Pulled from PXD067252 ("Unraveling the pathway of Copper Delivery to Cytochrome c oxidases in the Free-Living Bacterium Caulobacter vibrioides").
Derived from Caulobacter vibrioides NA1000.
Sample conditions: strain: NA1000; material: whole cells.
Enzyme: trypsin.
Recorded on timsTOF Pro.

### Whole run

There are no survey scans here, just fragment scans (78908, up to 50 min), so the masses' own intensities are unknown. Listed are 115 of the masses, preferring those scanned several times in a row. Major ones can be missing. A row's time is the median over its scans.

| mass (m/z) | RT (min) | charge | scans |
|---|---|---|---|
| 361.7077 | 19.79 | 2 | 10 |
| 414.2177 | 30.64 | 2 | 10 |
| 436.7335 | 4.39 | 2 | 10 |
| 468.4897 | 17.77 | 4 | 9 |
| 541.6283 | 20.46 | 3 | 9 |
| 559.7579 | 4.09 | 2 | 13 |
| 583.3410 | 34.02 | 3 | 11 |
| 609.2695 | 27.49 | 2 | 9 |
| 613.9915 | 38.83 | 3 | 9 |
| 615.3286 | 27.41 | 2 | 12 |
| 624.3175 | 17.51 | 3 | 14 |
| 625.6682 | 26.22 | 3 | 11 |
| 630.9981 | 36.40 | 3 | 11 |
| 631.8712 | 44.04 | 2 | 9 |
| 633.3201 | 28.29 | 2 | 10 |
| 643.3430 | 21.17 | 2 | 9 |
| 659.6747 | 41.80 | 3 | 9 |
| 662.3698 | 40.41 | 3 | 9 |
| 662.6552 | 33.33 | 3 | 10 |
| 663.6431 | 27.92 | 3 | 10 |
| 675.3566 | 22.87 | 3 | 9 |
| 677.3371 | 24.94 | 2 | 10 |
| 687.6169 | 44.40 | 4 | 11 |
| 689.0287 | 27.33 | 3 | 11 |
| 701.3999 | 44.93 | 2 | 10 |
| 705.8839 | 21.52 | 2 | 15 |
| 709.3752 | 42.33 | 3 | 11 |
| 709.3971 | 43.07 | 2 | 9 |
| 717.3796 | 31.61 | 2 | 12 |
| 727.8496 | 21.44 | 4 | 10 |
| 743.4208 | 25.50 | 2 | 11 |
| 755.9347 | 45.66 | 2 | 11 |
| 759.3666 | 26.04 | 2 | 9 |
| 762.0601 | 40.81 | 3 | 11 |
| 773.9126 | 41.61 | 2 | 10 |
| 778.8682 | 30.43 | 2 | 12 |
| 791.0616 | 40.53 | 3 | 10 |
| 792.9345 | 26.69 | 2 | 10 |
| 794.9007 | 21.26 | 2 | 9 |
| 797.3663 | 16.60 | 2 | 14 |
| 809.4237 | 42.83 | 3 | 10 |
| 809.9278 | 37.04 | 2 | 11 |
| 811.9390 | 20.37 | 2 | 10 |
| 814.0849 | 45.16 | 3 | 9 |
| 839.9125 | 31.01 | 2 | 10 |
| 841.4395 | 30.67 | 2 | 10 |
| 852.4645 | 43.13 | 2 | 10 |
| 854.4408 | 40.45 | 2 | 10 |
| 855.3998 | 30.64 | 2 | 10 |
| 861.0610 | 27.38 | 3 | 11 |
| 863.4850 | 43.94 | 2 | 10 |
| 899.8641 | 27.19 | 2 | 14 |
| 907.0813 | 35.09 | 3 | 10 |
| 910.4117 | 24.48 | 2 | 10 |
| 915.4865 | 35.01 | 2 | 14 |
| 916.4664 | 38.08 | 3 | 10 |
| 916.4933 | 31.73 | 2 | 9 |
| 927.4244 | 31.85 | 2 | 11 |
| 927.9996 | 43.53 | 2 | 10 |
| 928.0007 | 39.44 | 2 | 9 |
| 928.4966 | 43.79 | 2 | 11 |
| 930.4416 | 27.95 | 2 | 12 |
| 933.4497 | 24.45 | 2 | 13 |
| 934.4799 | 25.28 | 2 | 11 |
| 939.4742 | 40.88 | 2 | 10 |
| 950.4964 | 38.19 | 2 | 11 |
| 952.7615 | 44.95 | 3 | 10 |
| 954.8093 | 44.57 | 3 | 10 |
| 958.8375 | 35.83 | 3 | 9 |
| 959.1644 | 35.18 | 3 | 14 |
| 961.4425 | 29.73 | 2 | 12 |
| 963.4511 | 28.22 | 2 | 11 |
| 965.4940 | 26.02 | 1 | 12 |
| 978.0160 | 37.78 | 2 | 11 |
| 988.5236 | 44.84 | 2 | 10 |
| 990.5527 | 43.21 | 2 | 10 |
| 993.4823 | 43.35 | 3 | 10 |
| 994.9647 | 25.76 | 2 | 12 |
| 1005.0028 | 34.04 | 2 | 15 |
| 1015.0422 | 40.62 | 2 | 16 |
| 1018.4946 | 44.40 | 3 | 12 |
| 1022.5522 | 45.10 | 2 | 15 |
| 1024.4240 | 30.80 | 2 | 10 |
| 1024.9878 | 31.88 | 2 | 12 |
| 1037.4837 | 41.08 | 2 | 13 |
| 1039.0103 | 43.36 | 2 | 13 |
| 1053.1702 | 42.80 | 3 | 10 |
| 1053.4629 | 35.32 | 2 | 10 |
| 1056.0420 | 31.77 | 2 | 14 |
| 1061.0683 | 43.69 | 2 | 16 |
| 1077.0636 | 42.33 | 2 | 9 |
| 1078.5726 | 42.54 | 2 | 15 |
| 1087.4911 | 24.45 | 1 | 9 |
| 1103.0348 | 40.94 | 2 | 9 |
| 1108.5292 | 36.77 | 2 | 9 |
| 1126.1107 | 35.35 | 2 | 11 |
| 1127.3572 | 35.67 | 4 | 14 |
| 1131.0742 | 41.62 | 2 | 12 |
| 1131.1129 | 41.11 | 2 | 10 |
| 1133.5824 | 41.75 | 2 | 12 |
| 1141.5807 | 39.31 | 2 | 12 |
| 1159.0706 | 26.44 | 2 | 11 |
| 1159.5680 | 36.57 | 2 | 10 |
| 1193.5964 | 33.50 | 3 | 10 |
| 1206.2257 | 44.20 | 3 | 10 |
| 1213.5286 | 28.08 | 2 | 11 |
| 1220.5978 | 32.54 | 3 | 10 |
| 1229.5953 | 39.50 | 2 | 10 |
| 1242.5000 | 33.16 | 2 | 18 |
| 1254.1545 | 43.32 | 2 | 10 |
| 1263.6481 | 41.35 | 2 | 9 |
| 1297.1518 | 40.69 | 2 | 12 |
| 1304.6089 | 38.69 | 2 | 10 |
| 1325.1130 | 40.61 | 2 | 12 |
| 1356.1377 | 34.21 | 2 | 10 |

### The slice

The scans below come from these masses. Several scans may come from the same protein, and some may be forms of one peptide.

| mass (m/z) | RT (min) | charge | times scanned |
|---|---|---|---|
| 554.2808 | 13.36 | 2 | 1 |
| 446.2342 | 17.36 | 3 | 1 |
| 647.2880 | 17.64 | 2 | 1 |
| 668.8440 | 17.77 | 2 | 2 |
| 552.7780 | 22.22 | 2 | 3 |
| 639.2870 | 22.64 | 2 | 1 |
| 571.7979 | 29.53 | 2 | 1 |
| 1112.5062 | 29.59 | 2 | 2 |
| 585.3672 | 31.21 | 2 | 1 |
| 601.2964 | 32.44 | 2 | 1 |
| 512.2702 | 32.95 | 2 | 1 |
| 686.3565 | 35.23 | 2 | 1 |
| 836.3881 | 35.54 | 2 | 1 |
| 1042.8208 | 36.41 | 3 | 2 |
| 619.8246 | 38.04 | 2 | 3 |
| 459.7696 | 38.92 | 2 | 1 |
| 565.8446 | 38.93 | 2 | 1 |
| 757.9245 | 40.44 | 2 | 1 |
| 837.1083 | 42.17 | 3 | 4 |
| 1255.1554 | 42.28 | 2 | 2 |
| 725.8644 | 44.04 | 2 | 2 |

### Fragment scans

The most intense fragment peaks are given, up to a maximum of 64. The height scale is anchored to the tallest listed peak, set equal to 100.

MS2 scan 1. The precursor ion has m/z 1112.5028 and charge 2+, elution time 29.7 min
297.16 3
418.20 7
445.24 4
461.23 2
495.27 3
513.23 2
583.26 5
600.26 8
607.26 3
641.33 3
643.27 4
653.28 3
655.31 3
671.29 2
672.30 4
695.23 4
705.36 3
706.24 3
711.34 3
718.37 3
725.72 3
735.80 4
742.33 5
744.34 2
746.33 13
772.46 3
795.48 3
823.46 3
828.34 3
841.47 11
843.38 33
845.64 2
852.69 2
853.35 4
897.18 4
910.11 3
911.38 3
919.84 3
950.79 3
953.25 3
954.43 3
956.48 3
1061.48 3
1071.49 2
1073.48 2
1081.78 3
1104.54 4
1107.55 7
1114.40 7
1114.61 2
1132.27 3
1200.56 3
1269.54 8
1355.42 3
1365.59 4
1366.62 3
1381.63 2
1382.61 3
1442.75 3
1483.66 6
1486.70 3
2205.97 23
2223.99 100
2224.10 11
Interpreted peaks: 418.20 -> y3, 746.33 -> y6, 843.38 -> y7, 956.48 -> y8, 1071.49 -> y9, 671.29 -> b7, 742.33 -> b8, 954.43 -> b10, 1381.63 -> b14, 653.28 -> b7-H2O, 2223.99 -> prec
Putative peptide: QAADVADAPDAQDLPPC[+57.0215]ADQR
Est. probability: 90%
Next best: none

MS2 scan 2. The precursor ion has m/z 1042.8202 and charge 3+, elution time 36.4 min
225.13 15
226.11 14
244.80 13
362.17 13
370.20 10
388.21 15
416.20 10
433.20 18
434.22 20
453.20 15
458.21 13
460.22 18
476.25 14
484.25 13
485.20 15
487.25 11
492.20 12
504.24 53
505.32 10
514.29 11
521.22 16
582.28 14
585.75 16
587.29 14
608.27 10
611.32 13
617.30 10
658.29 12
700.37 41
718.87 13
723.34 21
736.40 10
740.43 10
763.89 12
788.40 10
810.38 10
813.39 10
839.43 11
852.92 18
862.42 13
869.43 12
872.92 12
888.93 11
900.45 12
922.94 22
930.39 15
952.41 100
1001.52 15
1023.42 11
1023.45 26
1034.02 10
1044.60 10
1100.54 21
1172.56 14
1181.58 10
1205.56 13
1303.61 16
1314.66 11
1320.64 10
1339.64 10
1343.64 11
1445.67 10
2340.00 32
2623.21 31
Interpreted peaks: 723.34 -> y6, 362.17 -> y6++, 952.41 -> y9, 1023.45 -> y10, 585.75 -> y11++, 813.39 -> y15++, 2623.21 -> y27, 504.24 -> b5, 700.37 -> b7, 1100.54 -> b12, 1303.61 -> y27-NH3++, 1445.67 -> y30-H2O++, 1339.64 -> b15-H2O, 476.25 -> a5
Putative peptide: AFVDAPVSGGQAGAESGQLTIM[+15.9949]AGGDQAAYDR
Est. probability: 90%
Next best: none

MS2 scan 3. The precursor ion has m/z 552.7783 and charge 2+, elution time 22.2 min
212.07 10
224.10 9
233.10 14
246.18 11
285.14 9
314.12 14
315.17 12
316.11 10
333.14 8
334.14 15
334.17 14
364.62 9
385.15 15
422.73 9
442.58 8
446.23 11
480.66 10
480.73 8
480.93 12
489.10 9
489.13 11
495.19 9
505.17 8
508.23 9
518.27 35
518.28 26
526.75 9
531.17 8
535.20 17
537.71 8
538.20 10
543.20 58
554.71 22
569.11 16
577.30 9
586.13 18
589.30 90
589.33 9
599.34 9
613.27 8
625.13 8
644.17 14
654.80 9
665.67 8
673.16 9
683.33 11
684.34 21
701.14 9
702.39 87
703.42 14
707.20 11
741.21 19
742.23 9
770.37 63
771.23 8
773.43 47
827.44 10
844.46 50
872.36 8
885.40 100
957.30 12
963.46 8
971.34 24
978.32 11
Interpreted peaks: 518.27 -> y5, 589.30 -> y6, 702.39 -> y7, 773.43 -> y8, 844.46 -> y9, 422.73 -> y9++, 827.44 -> y9-NH3, 314.12 -> b3-H2O, 385.15 -> b4-H2O, 233.10 -> a2
Putative peptide: EMAALAAQSGR
Est. probability: 99%
Next best: none

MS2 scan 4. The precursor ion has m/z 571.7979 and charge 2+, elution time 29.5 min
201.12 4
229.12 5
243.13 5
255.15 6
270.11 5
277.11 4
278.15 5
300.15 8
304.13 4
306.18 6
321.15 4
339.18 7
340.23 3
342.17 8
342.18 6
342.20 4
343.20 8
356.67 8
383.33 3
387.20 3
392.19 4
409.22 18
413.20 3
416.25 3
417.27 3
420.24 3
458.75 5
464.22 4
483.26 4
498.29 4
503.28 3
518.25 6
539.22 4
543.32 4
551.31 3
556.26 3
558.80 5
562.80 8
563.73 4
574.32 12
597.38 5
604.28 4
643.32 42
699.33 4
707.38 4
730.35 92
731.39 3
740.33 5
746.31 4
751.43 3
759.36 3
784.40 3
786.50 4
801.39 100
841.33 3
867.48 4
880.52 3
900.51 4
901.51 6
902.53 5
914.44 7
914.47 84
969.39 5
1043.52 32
Interpreted peaks: 409.22 -> y3, 643.32 -> y5, 730.35 -> y6, 801.39 -> y7, 914.47 -> y8, 1043.52 -> y9, 229.12 -> b2, 342.20 -> b3, 392.19 -> y3-NH3, 356.67 -> y6-H2O++, 201.12 -> a2, 562.80 -> prec-H2O++, 243.13 -> internal-EL
Putative peptide: VELASAYAYR
Est. probability: 99%
Next best: none

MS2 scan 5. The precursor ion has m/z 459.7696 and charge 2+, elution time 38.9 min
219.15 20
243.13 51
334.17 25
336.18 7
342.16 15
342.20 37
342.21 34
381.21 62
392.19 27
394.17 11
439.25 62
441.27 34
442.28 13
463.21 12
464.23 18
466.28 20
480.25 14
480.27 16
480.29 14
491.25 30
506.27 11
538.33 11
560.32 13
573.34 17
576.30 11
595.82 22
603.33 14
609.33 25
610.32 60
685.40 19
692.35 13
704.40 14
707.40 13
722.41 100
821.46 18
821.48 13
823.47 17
Interpreted peaks: 381.21 -> y3, 480.29 -> y4, 609.33 -> y5, 722.41 -> y6, 821.48 -> y7, 439.25 -> b4, 538.33 -> b5, 704.40 -> y6-H2O, 334.17 -> internal-VYA, 342.21 -> internal-VIE, 392.19 -> internal-EVY
Putative peptide: PVIEVYAK
Est. probability: 99%
Next best: none

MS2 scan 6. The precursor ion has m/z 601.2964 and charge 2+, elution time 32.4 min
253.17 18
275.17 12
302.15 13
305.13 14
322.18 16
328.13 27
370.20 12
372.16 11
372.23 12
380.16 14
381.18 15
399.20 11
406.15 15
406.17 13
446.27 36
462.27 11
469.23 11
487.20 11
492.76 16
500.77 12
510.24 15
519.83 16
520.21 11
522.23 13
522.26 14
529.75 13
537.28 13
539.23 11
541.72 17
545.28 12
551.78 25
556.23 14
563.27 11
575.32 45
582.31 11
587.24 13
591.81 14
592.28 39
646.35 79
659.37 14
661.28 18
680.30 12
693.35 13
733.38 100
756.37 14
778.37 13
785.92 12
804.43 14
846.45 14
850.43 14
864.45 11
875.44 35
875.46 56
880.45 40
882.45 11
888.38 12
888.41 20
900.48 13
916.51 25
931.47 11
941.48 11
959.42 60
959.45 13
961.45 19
Interpreted peaks: 446.27 -> y4, 575.32 -> y5, 646.35 -> y6, 733.38 -> y7, 880.45 -> y8, 522.26 -> y9++, 556.23 -> b5, 592.28 -> prec-H2O++
Putative peptide: GTYFSAESALR
Est. probability: 99%
Next best: none

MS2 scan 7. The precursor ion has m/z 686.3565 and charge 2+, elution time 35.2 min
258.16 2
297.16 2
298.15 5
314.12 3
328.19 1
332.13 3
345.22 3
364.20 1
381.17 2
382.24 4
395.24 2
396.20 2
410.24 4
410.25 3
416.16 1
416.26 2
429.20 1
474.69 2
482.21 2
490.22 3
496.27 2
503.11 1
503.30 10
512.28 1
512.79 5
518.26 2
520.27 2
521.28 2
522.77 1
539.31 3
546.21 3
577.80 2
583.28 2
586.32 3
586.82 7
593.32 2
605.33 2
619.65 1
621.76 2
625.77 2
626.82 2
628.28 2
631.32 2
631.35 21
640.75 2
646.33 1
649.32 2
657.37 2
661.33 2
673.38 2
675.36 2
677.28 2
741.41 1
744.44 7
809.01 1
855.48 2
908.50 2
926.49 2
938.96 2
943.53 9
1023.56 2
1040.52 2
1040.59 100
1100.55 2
Interpreted peaks: 345.22 -> y3, 416.26 -> y4, 503.30 -> y5, 631.35 -> y6, 744.44 -> y7, 943.53 -> y9, 1040.59 -> y10, 586.32 -> y11++, 332.13 -> b3, 628.28 -> b6, 364.20 -> y7-NH3++, 855.48 -> y8-NH3, 926.49 -> y9-NH3, 1023.56 -> y10-NH3, 512.28 -> y10-NH3++, 577.80 -> y11-NH3++, 314.12 -> b3-H2O, 482.21 -> b5-H2O, 297.16 -> internal-PAQ
Putative peptide: EAMPAQLQSALGR
Est. probability: 99%
Next best: none

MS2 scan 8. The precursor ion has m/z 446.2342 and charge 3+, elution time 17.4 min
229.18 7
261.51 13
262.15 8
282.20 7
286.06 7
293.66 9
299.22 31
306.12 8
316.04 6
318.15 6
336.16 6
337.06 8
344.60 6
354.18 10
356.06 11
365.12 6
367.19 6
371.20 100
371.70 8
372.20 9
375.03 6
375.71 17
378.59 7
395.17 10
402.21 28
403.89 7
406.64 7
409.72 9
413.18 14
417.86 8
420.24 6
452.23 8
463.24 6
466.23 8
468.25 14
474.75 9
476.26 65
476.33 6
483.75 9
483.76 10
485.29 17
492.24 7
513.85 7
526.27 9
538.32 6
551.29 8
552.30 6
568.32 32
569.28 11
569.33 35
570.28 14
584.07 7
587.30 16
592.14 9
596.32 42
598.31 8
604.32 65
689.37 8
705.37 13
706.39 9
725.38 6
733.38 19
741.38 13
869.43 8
Interpreted peaks: 476.26 -> y4, 604.32 -> y5, 741.38 -> y6, 869.43 -> y7, 483.75 -> y8++, 371.20 -> b3, 468.25 -> b4, 596.32 -> b5, 733.38 -> b6, 367.19 -> b6++, 402.21 -> y3-NH3, 587.30 -> y5-NH3, 354.18 -> b3-NH3, 568.32 -> a5
Putative peptide: RVDPQHQGPFR
Est. probability: 99%
Next best: none

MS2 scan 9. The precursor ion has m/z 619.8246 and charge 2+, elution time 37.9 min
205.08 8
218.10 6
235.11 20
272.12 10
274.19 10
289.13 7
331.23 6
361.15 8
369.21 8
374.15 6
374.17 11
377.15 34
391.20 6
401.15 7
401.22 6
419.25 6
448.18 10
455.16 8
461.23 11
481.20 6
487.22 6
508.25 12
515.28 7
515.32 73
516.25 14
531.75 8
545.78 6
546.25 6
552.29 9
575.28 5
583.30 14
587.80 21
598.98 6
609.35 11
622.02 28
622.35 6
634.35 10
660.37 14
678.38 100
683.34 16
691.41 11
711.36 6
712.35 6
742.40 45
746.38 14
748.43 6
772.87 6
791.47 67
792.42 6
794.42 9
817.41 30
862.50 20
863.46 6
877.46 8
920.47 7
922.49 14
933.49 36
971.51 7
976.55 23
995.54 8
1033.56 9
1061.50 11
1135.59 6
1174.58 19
Interpreted peaks: 515.32 -> y5, 678.38 -> y6, 791.47 -> y7, 862.50 -> y8, 976.55 -> y9, 377.15 -> b3, 448.18 -> b4, 660.37 -> y6-H2O, 235.11 -> a2
Putative peptide: DFNAIYPSLAK
Est. probability: 99%
Next best: none

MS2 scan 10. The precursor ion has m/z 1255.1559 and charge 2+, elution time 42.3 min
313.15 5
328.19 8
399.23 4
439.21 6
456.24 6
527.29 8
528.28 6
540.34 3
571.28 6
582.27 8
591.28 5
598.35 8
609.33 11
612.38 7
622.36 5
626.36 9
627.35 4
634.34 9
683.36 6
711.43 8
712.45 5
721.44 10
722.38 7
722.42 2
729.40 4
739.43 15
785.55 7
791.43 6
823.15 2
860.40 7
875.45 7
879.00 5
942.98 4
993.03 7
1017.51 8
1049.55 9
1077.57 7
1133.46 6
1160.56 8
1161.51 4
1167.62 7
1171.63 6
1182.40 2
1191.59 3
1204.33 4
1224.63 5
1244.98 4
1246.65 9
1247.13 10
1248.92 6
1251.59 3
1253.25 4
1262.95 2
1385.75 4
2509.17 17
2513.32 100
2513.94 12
Interpreted peaks: 860.40 -> y8, 1171.63 -> y11, 328.19 -> b3, 399.23 -> b4, 527.29 -> b5, 626.36 -> b6, 739.43 -> b7, 1224.63 -> b12, 634.34 -> y13-H2O++, 609.33 -> b6-NH3, 722.42 -> b7-NH3, 1077.57 -> b11-H2O, 942.98 -> b19-NH3++, 993.03 -> b20-H2O++, 1246.65 -> prec-NH3++
Putative peptide: DLVAQVLPAMGEGGVIVDHTTTSAK
Est. probability: 90%
Next best: none

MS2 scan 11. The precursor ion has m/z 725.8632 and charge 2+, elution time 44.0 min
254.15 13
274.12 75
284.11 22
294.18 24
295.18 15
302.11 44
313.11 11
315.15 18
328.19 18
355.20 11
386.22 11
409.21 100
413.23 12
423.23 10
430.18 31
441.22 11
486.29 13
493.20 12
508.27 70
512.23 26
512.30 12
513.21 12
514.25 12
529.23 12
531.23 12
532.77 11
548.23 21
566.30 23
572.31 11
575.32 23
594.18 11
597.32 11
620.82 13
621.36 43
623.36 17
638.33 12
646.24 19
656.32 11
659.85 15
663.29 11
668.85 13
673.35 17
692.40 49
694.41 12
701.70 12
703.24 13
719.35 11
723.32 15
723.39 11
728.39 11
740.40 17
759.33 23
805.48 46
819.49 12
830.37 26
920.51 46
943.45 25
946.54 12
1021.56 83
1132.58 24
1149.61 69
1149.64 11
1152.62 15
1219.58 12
Interpreted peaks: 294.18 -> y2, 409.21 -> y3, 508.27 -> y4, 621.36 -> y5, 692.40 -> y6, 805.48 -> y7, 920.51 -> y8, 1021.56 -> y9, 1149.61 -> y10, 575.32 -> y10++, 302.11 -> b2, 430.18 -> b3, 531.23 -> b4, 646.24 -> b5, 759.33 -> b6, 830.37 -> b7, 943.45 -> b8, 1132.58 -> y10-NH3, 566.30 -> y10-H2O++, 659.85 -> y11-NH3++, 284.11 -> b2-H2O, 513.21 -> b4-H2O, 274.12 -> a2, 328.19 -> internal-IVD
Putative peptide: DWQTDIAIVDFK
Est. probability: 99%
Next best: none

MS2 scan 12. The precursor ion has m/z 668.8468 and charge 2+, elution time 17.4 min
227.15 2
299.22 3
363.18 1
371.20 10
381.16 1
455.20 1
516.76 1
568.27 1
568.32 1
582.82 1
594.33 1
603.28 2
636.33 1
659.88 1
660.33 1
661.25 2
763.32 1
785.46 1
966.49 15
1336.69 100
Interpreted peaks: 966.49 -> y8, 371.20 -> b3, 660.33 -> prec-NH3++, 1336.69 -> prec
Putative peptide: RVDPQHQGPFR
Est. probability: 60%
Next best: none

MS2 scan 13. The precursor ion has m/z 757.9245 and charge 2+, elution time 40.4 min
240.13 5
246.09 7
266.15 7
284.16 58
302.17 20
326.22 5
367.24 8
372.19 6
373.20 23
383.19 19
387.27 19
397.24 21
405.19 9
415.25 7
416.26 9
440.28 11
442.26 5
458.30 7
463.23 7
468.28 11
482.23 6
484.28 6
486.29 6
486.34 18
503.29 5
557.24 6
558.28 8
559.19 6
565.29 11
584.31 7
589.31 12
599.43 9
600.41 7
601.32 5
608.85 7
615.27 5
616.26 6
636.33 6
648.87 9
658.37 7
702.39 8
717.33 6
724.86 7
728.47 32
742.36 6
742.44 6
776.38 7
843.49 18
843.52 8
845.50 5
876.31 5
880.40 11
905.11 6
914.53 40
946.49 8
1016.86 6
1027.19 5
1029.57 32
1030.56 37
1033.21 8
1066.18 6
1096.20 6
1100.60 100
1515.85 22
Interpreted peaks: 387.27 -> y3, 486.34 -> y4, 599.43 -> y5, 728.47 -> y6, 843.49 -> y7, 914.53 -> y8, 1029.57 -> y9, 1100.60 -> y10, 302.17 -> b3, 415.25 -> b4, 486.29 -> b5, 601.32 -> b6, 648.87 -> y12-H2O++, 284.16 -> b3-H2O, 397.24 -> b4-H2O, 468.28 -> b5-H2O, 458.30 -> a5
Putative peptide: LSTIADADEIVVLR
Est. probability: 99%
Next best: none

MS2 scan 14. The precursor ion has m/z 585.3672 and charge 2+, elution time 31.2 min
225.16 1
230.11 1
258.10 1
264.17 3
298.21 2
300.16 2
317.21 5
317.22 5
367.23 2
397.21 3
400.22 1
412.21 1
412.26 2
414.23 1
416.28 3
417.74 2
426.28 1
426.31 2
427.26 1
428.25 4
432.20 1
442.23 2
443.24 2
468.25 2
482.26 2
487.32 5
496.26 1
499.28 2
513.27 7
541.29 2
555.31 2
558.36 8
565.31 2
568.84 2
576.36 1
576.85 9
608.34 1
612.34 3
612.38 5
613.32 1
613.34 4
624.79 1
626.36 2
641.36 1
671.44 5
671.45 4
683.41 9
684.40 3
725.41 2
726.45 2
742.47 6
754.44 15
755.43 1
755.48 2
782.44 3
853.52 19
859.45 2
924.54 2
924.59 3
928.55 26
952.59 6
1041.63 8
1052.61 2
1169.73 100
Interpreted peaks: 317.22 -> y3, 416.28 -> y4, 487.32 -> y5, 558.36 -> y6, 671.44 -> y7, 742.47 -> y8, 928.55 -> y10, 1041.63 -> y11, 428.25 -> b4, 499.28 -> b5, 612.38 -> b6, 683.41 -> b7, 754.44 -> b8, 853.52 -> b9, 427.26 -> b9++, 952.59 -> b10, 225.16 -> b2-NH3, 482.26 -> b5-NH3, 726.45 -> a8, 924.59 -> a10, 576.36 -> prec-H2O++, 576.85 -> prec-NH3++, 1169.73 -> prec
Putative peptide: KIGEALAAVVAK
Est. probability: 99%
Next best: none

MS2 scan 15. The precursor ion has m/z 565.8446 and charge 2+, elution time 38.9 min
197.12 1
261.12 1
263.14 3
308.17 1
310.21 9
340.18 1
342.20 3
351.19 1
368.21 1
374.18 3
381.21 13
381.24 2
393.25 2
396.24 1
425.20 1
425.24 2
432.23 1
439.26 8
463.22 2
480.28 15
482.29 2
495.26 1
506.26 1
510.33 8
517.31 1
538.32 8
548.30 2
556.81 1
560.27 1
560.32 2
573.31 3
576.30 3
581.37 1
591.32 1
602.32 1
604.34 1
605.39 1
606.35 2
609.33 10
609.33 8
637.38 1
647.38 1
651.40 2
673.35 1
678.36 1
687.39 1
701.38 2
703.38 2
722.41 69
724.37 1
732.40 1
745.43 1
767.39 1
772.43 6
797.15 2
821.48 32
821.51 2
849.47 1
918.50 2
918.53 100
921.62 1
Against scan 5, the neutral mass is about 212.15 Da heavier. The peaks in common include that scan's y3, y4, y5, y6 and y7.
Interpreted peaks: 381.21 -> y3, 480.28 -> y4, 609.33 -> y5, 722.41 -> y6, 821.48 -> y7, 918.53 -> y8, 310.21 -> b3, 591.32 -> y5-H2O, 342.20 -> internal-VIE, 439.26 -> internal-PVIE, 463.22 -> internal-EVYA, 538.32 -> internal-PVIEV
Putative peptide: VLPVIEVYAK
Est. probability: 99%
Next best: none

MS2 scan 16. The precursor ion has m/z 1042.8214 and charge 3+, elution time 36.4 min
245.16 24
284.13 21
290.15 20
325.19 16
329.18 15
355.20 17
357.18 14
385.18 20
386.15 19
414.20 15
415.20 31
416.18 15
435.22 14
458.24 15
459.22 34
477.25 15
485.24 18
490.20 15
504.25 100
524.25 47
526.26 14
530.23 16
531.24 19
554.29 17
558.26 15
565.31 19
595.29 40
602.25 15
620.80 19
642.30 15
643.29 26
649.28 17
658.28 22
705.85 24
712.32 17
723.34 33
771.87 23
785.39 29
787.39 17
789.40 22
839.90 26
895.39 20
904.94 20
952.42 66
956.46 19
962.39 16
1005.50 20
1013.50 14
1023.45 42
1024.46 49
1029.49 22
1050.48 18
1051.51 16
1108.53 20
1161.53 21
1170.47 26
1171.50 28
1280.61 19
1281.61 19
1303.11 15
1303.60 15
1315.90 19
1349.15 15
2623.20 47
Same precursor as scan 2 and at about the same time. Shared peaks include that scan's b5, y6, y9, y10 and y27.
Interpreted peaks: 290.15 -> y2, 524.25 -> y4, 595.29 -> y5, 723.34 -> y6, 895.39 -> y8, 952.42 -> y9, 1023.45 -> y10, 1170.47 -> y11, 642.30 -> y12++, 2623.20 -> y27, 504.25 -> b5, 787.39 -> b8, 1029.49 -> b11, 1161.53 -> y24-H2O++, 1303.11 -> y27-H2O++, 1303.60 -> y27-NH3++, 415.20 -> b4-H2O, 284.13 -> internal-DAP, 1024.46 -> y10 isotope
Putative peptide: AFVDAPVSGGQAGAESGQLTIM[+15.9949]AGGDQAAYDR
Est. probability: 90%
Next best: none

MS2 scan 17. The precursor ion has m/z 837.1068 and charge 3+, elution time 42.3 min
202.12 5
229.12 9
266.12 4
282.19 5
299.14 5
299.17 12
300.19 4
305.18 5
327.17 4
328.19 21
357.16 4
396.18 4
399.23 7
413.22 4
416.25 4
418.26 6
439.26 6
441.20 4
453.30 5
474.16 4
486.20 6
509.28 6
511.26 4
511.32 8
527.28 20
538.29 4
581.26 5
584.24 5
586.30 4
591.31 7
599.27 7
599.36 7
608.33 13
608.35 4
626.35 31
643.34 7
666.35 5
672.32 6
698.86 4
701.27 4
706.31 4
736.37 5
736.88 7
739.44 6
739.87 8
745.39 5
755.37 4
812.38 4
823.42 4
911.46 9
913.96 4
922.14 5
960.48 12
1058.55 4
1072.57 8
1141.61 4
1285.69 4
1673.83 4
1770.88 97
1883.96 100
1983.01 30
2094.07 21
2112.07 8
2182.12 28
The same neutral mass as scan 10, at another charge and at about the same time. Recurring here: scan 10's b3, b4, b5, b6 and b7.
Interpreted peaks: 305.18 -> y3, 608.33 -> y6, 745.39 -> y7, 1072.57 -> y10, 1285.69 -> y13, 643.34 -> y13++, 736.37 -> y15++, 1673.83 -> y17, 1770.88 -> y18, 1883.96 -> y19, 1983.01 -> y20, 2182.12 -> y22, 229.12 -> b2, 328.19 -> b3, 399.23 -> b4, 527.28 -> b5, 626.35 -> b6, 739.44 -> b7, 591.31 -> y6-NH3, 698.86 -> y14-H2O++, 2094.07 -> y21-NH3, 509.28 -> b5-H2O, 608.35 -> b6-H2O, 300.19 -> a3, 357.16 -> internal-PAMG, 413.22 -> internal-LPAM, 486.20 -> internal-PAMGE
Putative peptide: DLVAQVLPAMGEGGVIVDHTTTSAK
Est. probability: 99%
Next best: none

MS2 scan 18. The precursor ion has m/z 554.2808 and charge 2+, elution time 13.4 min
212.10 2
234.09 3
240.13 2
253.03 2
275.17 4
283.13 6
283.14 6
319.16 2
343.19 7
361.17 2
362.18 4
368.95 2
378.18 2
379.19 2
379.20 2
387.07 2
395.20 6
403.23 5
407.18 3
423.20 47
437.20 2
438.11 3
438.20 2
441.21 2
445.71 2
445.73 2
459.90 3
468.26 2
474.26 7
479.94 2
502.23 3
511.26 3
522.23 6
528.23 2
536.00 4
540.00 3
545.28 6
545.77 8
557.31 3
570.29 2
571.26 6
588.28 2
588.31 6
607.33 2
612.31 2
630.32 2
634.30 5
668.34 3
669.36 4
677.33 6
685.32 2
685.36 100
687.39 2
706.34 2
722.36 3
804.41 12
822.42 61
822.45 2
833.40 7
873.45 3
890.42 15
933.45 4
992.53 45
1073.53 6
Interpreted peaks: 275.17 -> y3, 403.23 -> y4, 474.26 -> y5, 588.31 -> y6, 685.36 -> y7, 343.19 -> y7++, 822.42 -> y8, 468.26 -> y9++, 992.53 -> y10, 423.20 -> b4, 634.30 -> b6, 833.40 -> b8, 890.42 -> b9, 445.71 -> b9++, 668.34 -> y7-NH3, 502.23 -> b5-H2O, 437.20 -> b9-NH3++, 395.20 -> a4, 545.28 -> prec-H2O++, 545.77 -> prec-NH3++, 283.14 -> internal-PNA
Putative peptide: DGIHPNAQGAK
Est. probability: 99%
Next best: none

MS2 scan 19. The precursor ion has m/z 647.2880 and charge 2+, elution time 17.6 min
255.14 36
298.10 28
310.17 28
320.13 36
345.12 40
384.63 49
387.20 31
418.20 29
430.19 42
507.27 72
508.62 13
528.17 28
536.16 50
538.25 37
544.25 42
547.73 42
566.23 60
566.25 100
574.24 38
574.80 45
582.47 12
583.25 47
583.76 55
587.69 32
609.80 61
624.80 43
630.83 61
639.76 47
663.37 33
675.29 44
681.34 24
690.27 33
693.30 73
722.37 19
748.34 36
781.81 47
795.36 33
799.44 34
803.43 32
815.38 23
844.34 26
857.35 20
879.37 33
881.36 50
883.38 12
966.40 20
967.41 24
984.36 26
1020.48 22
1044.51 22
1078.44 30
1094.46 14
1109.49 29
Interpreted peaks: 418.20 -> y3, 693.30 -> y5, 879.37 -> y6, 966.40 -> y7, 1094.46 -> y8, 547.73 -> y8++, 583.25 -> y9++, 675.29 -> y5-H2O, 815.38 -> y6-CH4SO, 574.24 -> y9-H2O++, 583.76 -> y9++ isotope
Putative peptide: GAAQSWQM[+15.9949]ENR
Est. probability: 90%
Next best: none

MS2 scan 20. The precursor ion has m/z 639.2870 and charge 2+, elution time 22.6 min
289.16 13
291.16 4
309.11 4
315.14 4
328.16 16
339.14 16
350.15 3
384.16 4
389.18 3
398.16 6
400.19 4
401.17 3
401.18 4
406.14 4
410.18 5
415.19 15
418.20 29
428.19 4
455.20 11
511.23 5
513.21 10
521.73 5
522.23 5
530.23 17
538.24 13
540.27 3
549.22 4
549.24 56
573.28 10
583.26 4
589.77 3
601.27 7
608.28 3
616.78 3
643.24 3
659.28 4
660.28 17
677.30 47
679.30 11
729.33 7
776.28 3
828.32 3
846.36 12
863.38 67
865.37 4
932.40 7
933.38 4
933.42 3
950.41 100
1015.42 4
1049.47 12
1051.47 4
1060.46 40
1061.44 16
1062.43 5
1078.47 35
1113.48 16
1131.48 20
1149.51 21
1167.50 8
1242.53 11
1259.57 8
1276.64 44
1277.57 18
Compared with scan 19, this peptide measures about 16.00 Da lighter. Shared peaks include that scan's y3. Moved by the same mass: scan 19's y5 to 677.30, y6 to 863.38, y7 to 950.41, y8 to 1078.47.
Interpreted peaks: 289.16 -> y2, 418.20 -> y3, 549.24 -> y4, 677.30 -> y5, 863.38 -> y6, 950.41 -> y7, 1078.47 -> y8, 1149.51 -> y9, 328.16 -> b4, 415.19 -> b5, 601.27 -> b6, 729.33 -> b7, 400.19 -> y3-H2O, 401.17 -> y3-NH3, 660.28 -> y5-NH3, 846.36 -> y6-NH3, 932.40 -> y7-H2O, 933.38 -> y7-NH3, 1060.46 -> y8-H2O, 1061.44 -> y8-NH3, 398.16 -> b5-NH3, 583.26 -> b6-H2O, 1277.57 -> prec, 315.14 -> internal-WQ, 530.23 -> internal-QSWQ
Putative peptide: GAAQSWQMENR
Est. probability: 99%
Next best: none

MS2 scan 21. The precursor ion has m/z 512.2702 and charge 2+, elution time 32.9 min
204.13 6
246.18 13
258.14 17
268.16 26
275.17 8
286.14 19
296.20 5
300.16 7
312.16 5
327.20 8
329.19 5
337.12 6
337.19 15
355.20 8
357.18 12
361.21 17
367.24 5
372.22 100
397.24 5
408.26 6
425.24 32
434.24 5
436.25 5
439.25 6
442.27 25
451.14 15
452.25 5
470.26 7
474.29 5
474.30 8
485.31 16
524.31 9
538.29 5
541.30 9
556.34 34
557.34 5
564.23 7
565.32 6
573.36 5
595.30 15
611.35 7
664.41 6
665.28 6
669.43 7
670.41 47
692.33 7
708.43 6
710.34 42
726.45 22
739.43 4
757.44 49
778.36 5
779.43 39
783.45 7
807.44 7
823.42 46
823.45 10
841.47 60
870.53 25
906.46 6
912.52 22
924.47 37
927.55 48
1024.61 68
Interpreted peaks: 538.29 -> y4, 595.30 -> y5, 710.34 -> y6, 823.42 -> y7, 924.47 -> y8, 692.33 -> y6-H2O, 906.46 -> y8-H2O, 296.20 -> b3-H2O
Putative peptide: VTLDGYDLK
Est. probability: 90%
Next best: none

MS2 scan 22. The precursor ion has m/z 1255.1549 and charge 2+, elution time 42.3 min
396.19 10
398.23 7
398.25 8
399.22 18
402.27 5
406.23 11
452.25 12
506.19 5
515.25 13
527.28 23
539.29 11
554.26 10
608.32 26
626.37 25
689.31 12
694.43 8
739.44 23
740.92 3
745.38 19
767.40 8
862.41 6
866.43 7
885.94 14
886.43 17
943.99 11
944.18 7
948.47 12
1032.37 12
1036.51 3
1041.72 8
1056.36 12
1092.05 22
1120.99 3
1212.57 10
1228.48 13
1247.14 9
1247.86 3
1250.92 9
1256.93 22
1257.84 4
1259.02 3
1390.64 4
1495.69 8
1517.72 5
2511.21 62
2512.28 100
The same precursor as scan 10 and at about the same time. Recurring here: scan 10's b4, b5 and b7.
Interpreted peaks: 406.23 -> y4, 608.32 -> y6, 745.38 -> y7, 885.94 -> y18++, 399.22 -> b4, 527.28 -> b5, 739.44 -> b7, 886.43 -> y18++ isotope
Putative peptide: DLVAQVLPAMGEGGVIVDHTTTSAK
Est. probability: 90%
Next best: none

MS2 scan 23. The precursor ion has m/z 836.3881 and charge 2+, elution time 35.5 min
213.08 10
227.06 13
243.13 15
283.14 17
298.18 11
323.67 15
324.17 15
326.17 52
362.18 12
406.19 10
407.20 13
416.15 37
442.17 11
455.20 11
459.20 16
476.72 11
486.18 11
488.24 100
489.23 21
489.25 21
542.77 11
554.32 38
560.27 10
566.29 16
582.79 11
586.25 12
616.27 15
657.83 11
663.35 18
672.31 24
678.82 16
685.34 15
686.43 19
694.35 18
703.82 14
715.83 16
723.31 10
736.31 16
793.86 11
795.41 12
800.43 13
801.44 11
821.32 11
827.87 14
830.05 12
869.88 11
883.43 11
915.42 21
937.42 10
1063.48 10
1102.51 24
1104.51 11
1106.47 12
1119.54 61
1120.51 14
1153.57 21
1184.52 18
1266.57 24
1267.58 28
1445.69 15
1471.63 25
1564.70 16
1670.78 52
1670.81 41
Interpreted peaks: 488.24 -> y4, 915.42 -> y8, 1266.57 -> y11, 243.13 -> b2, 406.19 -> b3, 1184.52 -> b10, 827.87 -> prec-NH3++, 1267.58 -> y11 isotope
Putative peptide: IEYFGFNQGQPDEK
Est. probability: 90%
Next best: none

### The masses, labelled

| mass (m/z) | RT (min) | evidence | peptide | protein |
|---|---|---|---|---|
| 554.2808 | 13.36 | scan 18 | DGIHPNAQGAK | Acyl-CoA thioesterase I/lysophospholipase (A0A0H3C7J0) |
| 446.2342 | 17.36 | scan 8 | RVDPQHQGPFR | cleC |
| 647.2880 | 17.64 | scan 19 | GAAQSWQM[+15.9949]ENR | 3-hydroxyisobutyrate dehydrogenase (A0A0H3C9X7) |
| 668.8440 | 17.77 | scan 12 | RVDPQHQGPFR (uncertain) | cleC, if the peptide is right |
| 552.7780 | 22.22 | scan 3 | EMAALAAQSGR | 3-hydroxyisobutyrate dehydrogenase (A0A0H3C9X7) |
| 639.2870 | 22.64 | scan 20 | GAAQSWQMENR | 3-hydroxyisobutyrate dehydrogenase (A0A0H3C9X7) |
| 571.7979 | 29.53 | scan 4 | VELASAYAYR | Uncharacterized protein (A0A0H3C8L3) |
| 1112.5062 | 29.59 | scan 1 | QAADVADAPDAQDLPPC[+57.0215]ADQR | Fe-S cluster assembly ABC-type transport system, permease and ATPase components (A0A0H3C7S0) |
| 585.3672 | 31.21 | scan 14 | KIGEALAAVVAK | Acyl-CoA thioesterase I/lysophospholipase (A0A0H3C7J0) |
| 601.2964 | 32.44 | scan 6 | GTYFSAESALR | Uncharacterized protein (A0A0H3C8L3) |
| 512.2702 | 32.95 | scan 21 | VTLDGYDLK | Fe-S cluster assembly ABC-type transport system, permease and ATPase components (A0A0H3C7S0) |
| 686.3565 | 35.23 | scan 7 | EAMPAQLQSALGR | Acyl-CoA thioesterase I/lysophospholipase (A0A0H3C7J0) |
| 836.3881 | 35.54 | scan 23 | IEYFGFNQGQPDEK | Uncharacterized protein (A0A0H3C8L3) |
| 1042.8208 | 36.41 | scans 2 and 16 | AFVDAPVSGGQAGAESGQLTIM[+15.9949]AGGDQAAYDR | 3-hydroxyisobutyrate dehydrogenase (A0A0H3C9X7) |
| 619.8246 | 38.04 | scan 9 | DFNAIYPSLAK | Acyl-CoA thioesterase I/lysophospholipase (A0A0H3C7J0) |
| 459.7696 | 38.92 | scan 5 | PVIEVYAK | 3-hydroxyisobutyrate dehydrogenase (A0A0H3C9X7) |
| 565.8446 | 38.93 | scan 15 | VLPVIEVYAK | 3-hydroxyisobutyrate dehydrogenase (A0A0H3C9X7) |
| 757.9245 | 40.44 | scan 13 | LSTIADADEIVVLR | Fe-S cluster assembly ABC-type transport system, permease and ATPase components (A0A0H3C7S0) |
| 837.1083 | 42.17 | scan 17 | DLVAQVLPAMGEGGVIVDHTTTSAK | 3-hydroxyisobutyrate dehydrogenase (A0A0H3C9X7) |
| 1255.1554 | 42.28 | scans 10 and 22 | DLVAQVLPAMGEGGVIVDHTTTSAK | 3-hydroxyisobutyrate dehydrogenase (A0A0H3C9X7) |
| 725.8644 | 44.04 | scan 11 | DWQTDIAIVDFK | cleC |

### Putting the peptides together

- Scans 1, 13 and 21: 3 peptides of Fe-S cluster assembly ABC-type transport system, permease and ATPase components (CCNA_01374, A0A0H3C7S0). These scans cover residues 377-397, 458-466 and 596-609 of its 643 residues.
- Scans 2, 3, 5, 10, 15, 16, 17, 19, 20 and 22: 6 peptides of 3-hydroxyisobutyrate dehydrogenase (CCNA_01645, A0A0H3C9X7). These scans cover residues 73-97, 101-153 and 206-216 of its 286 residues.
- Scans 4, 6 and 23: 3 peptides of Uncharacterized protein (CCNA_01084, A0A0H3C8L3). These scans cover residues 102-115, 126-136 and 303-312 of its 411 residues.
- Scans 7, 9, 14 and 18: 4 peptides of Acyl-CoA thioesterase I/lysophospholipase (CCNA_01836, A0A0H3C7J0). These scans cover residues 50-62, 151-161 and 185-207 of its 210 residues.
- Scans 8 and 11: 2 peptides of Single domain receiver protein CleC (cleC, A0A0H3CBT5). These scans cover residues 50-61 and 148-158 of its 172 residues. Scan 12 may belong here too.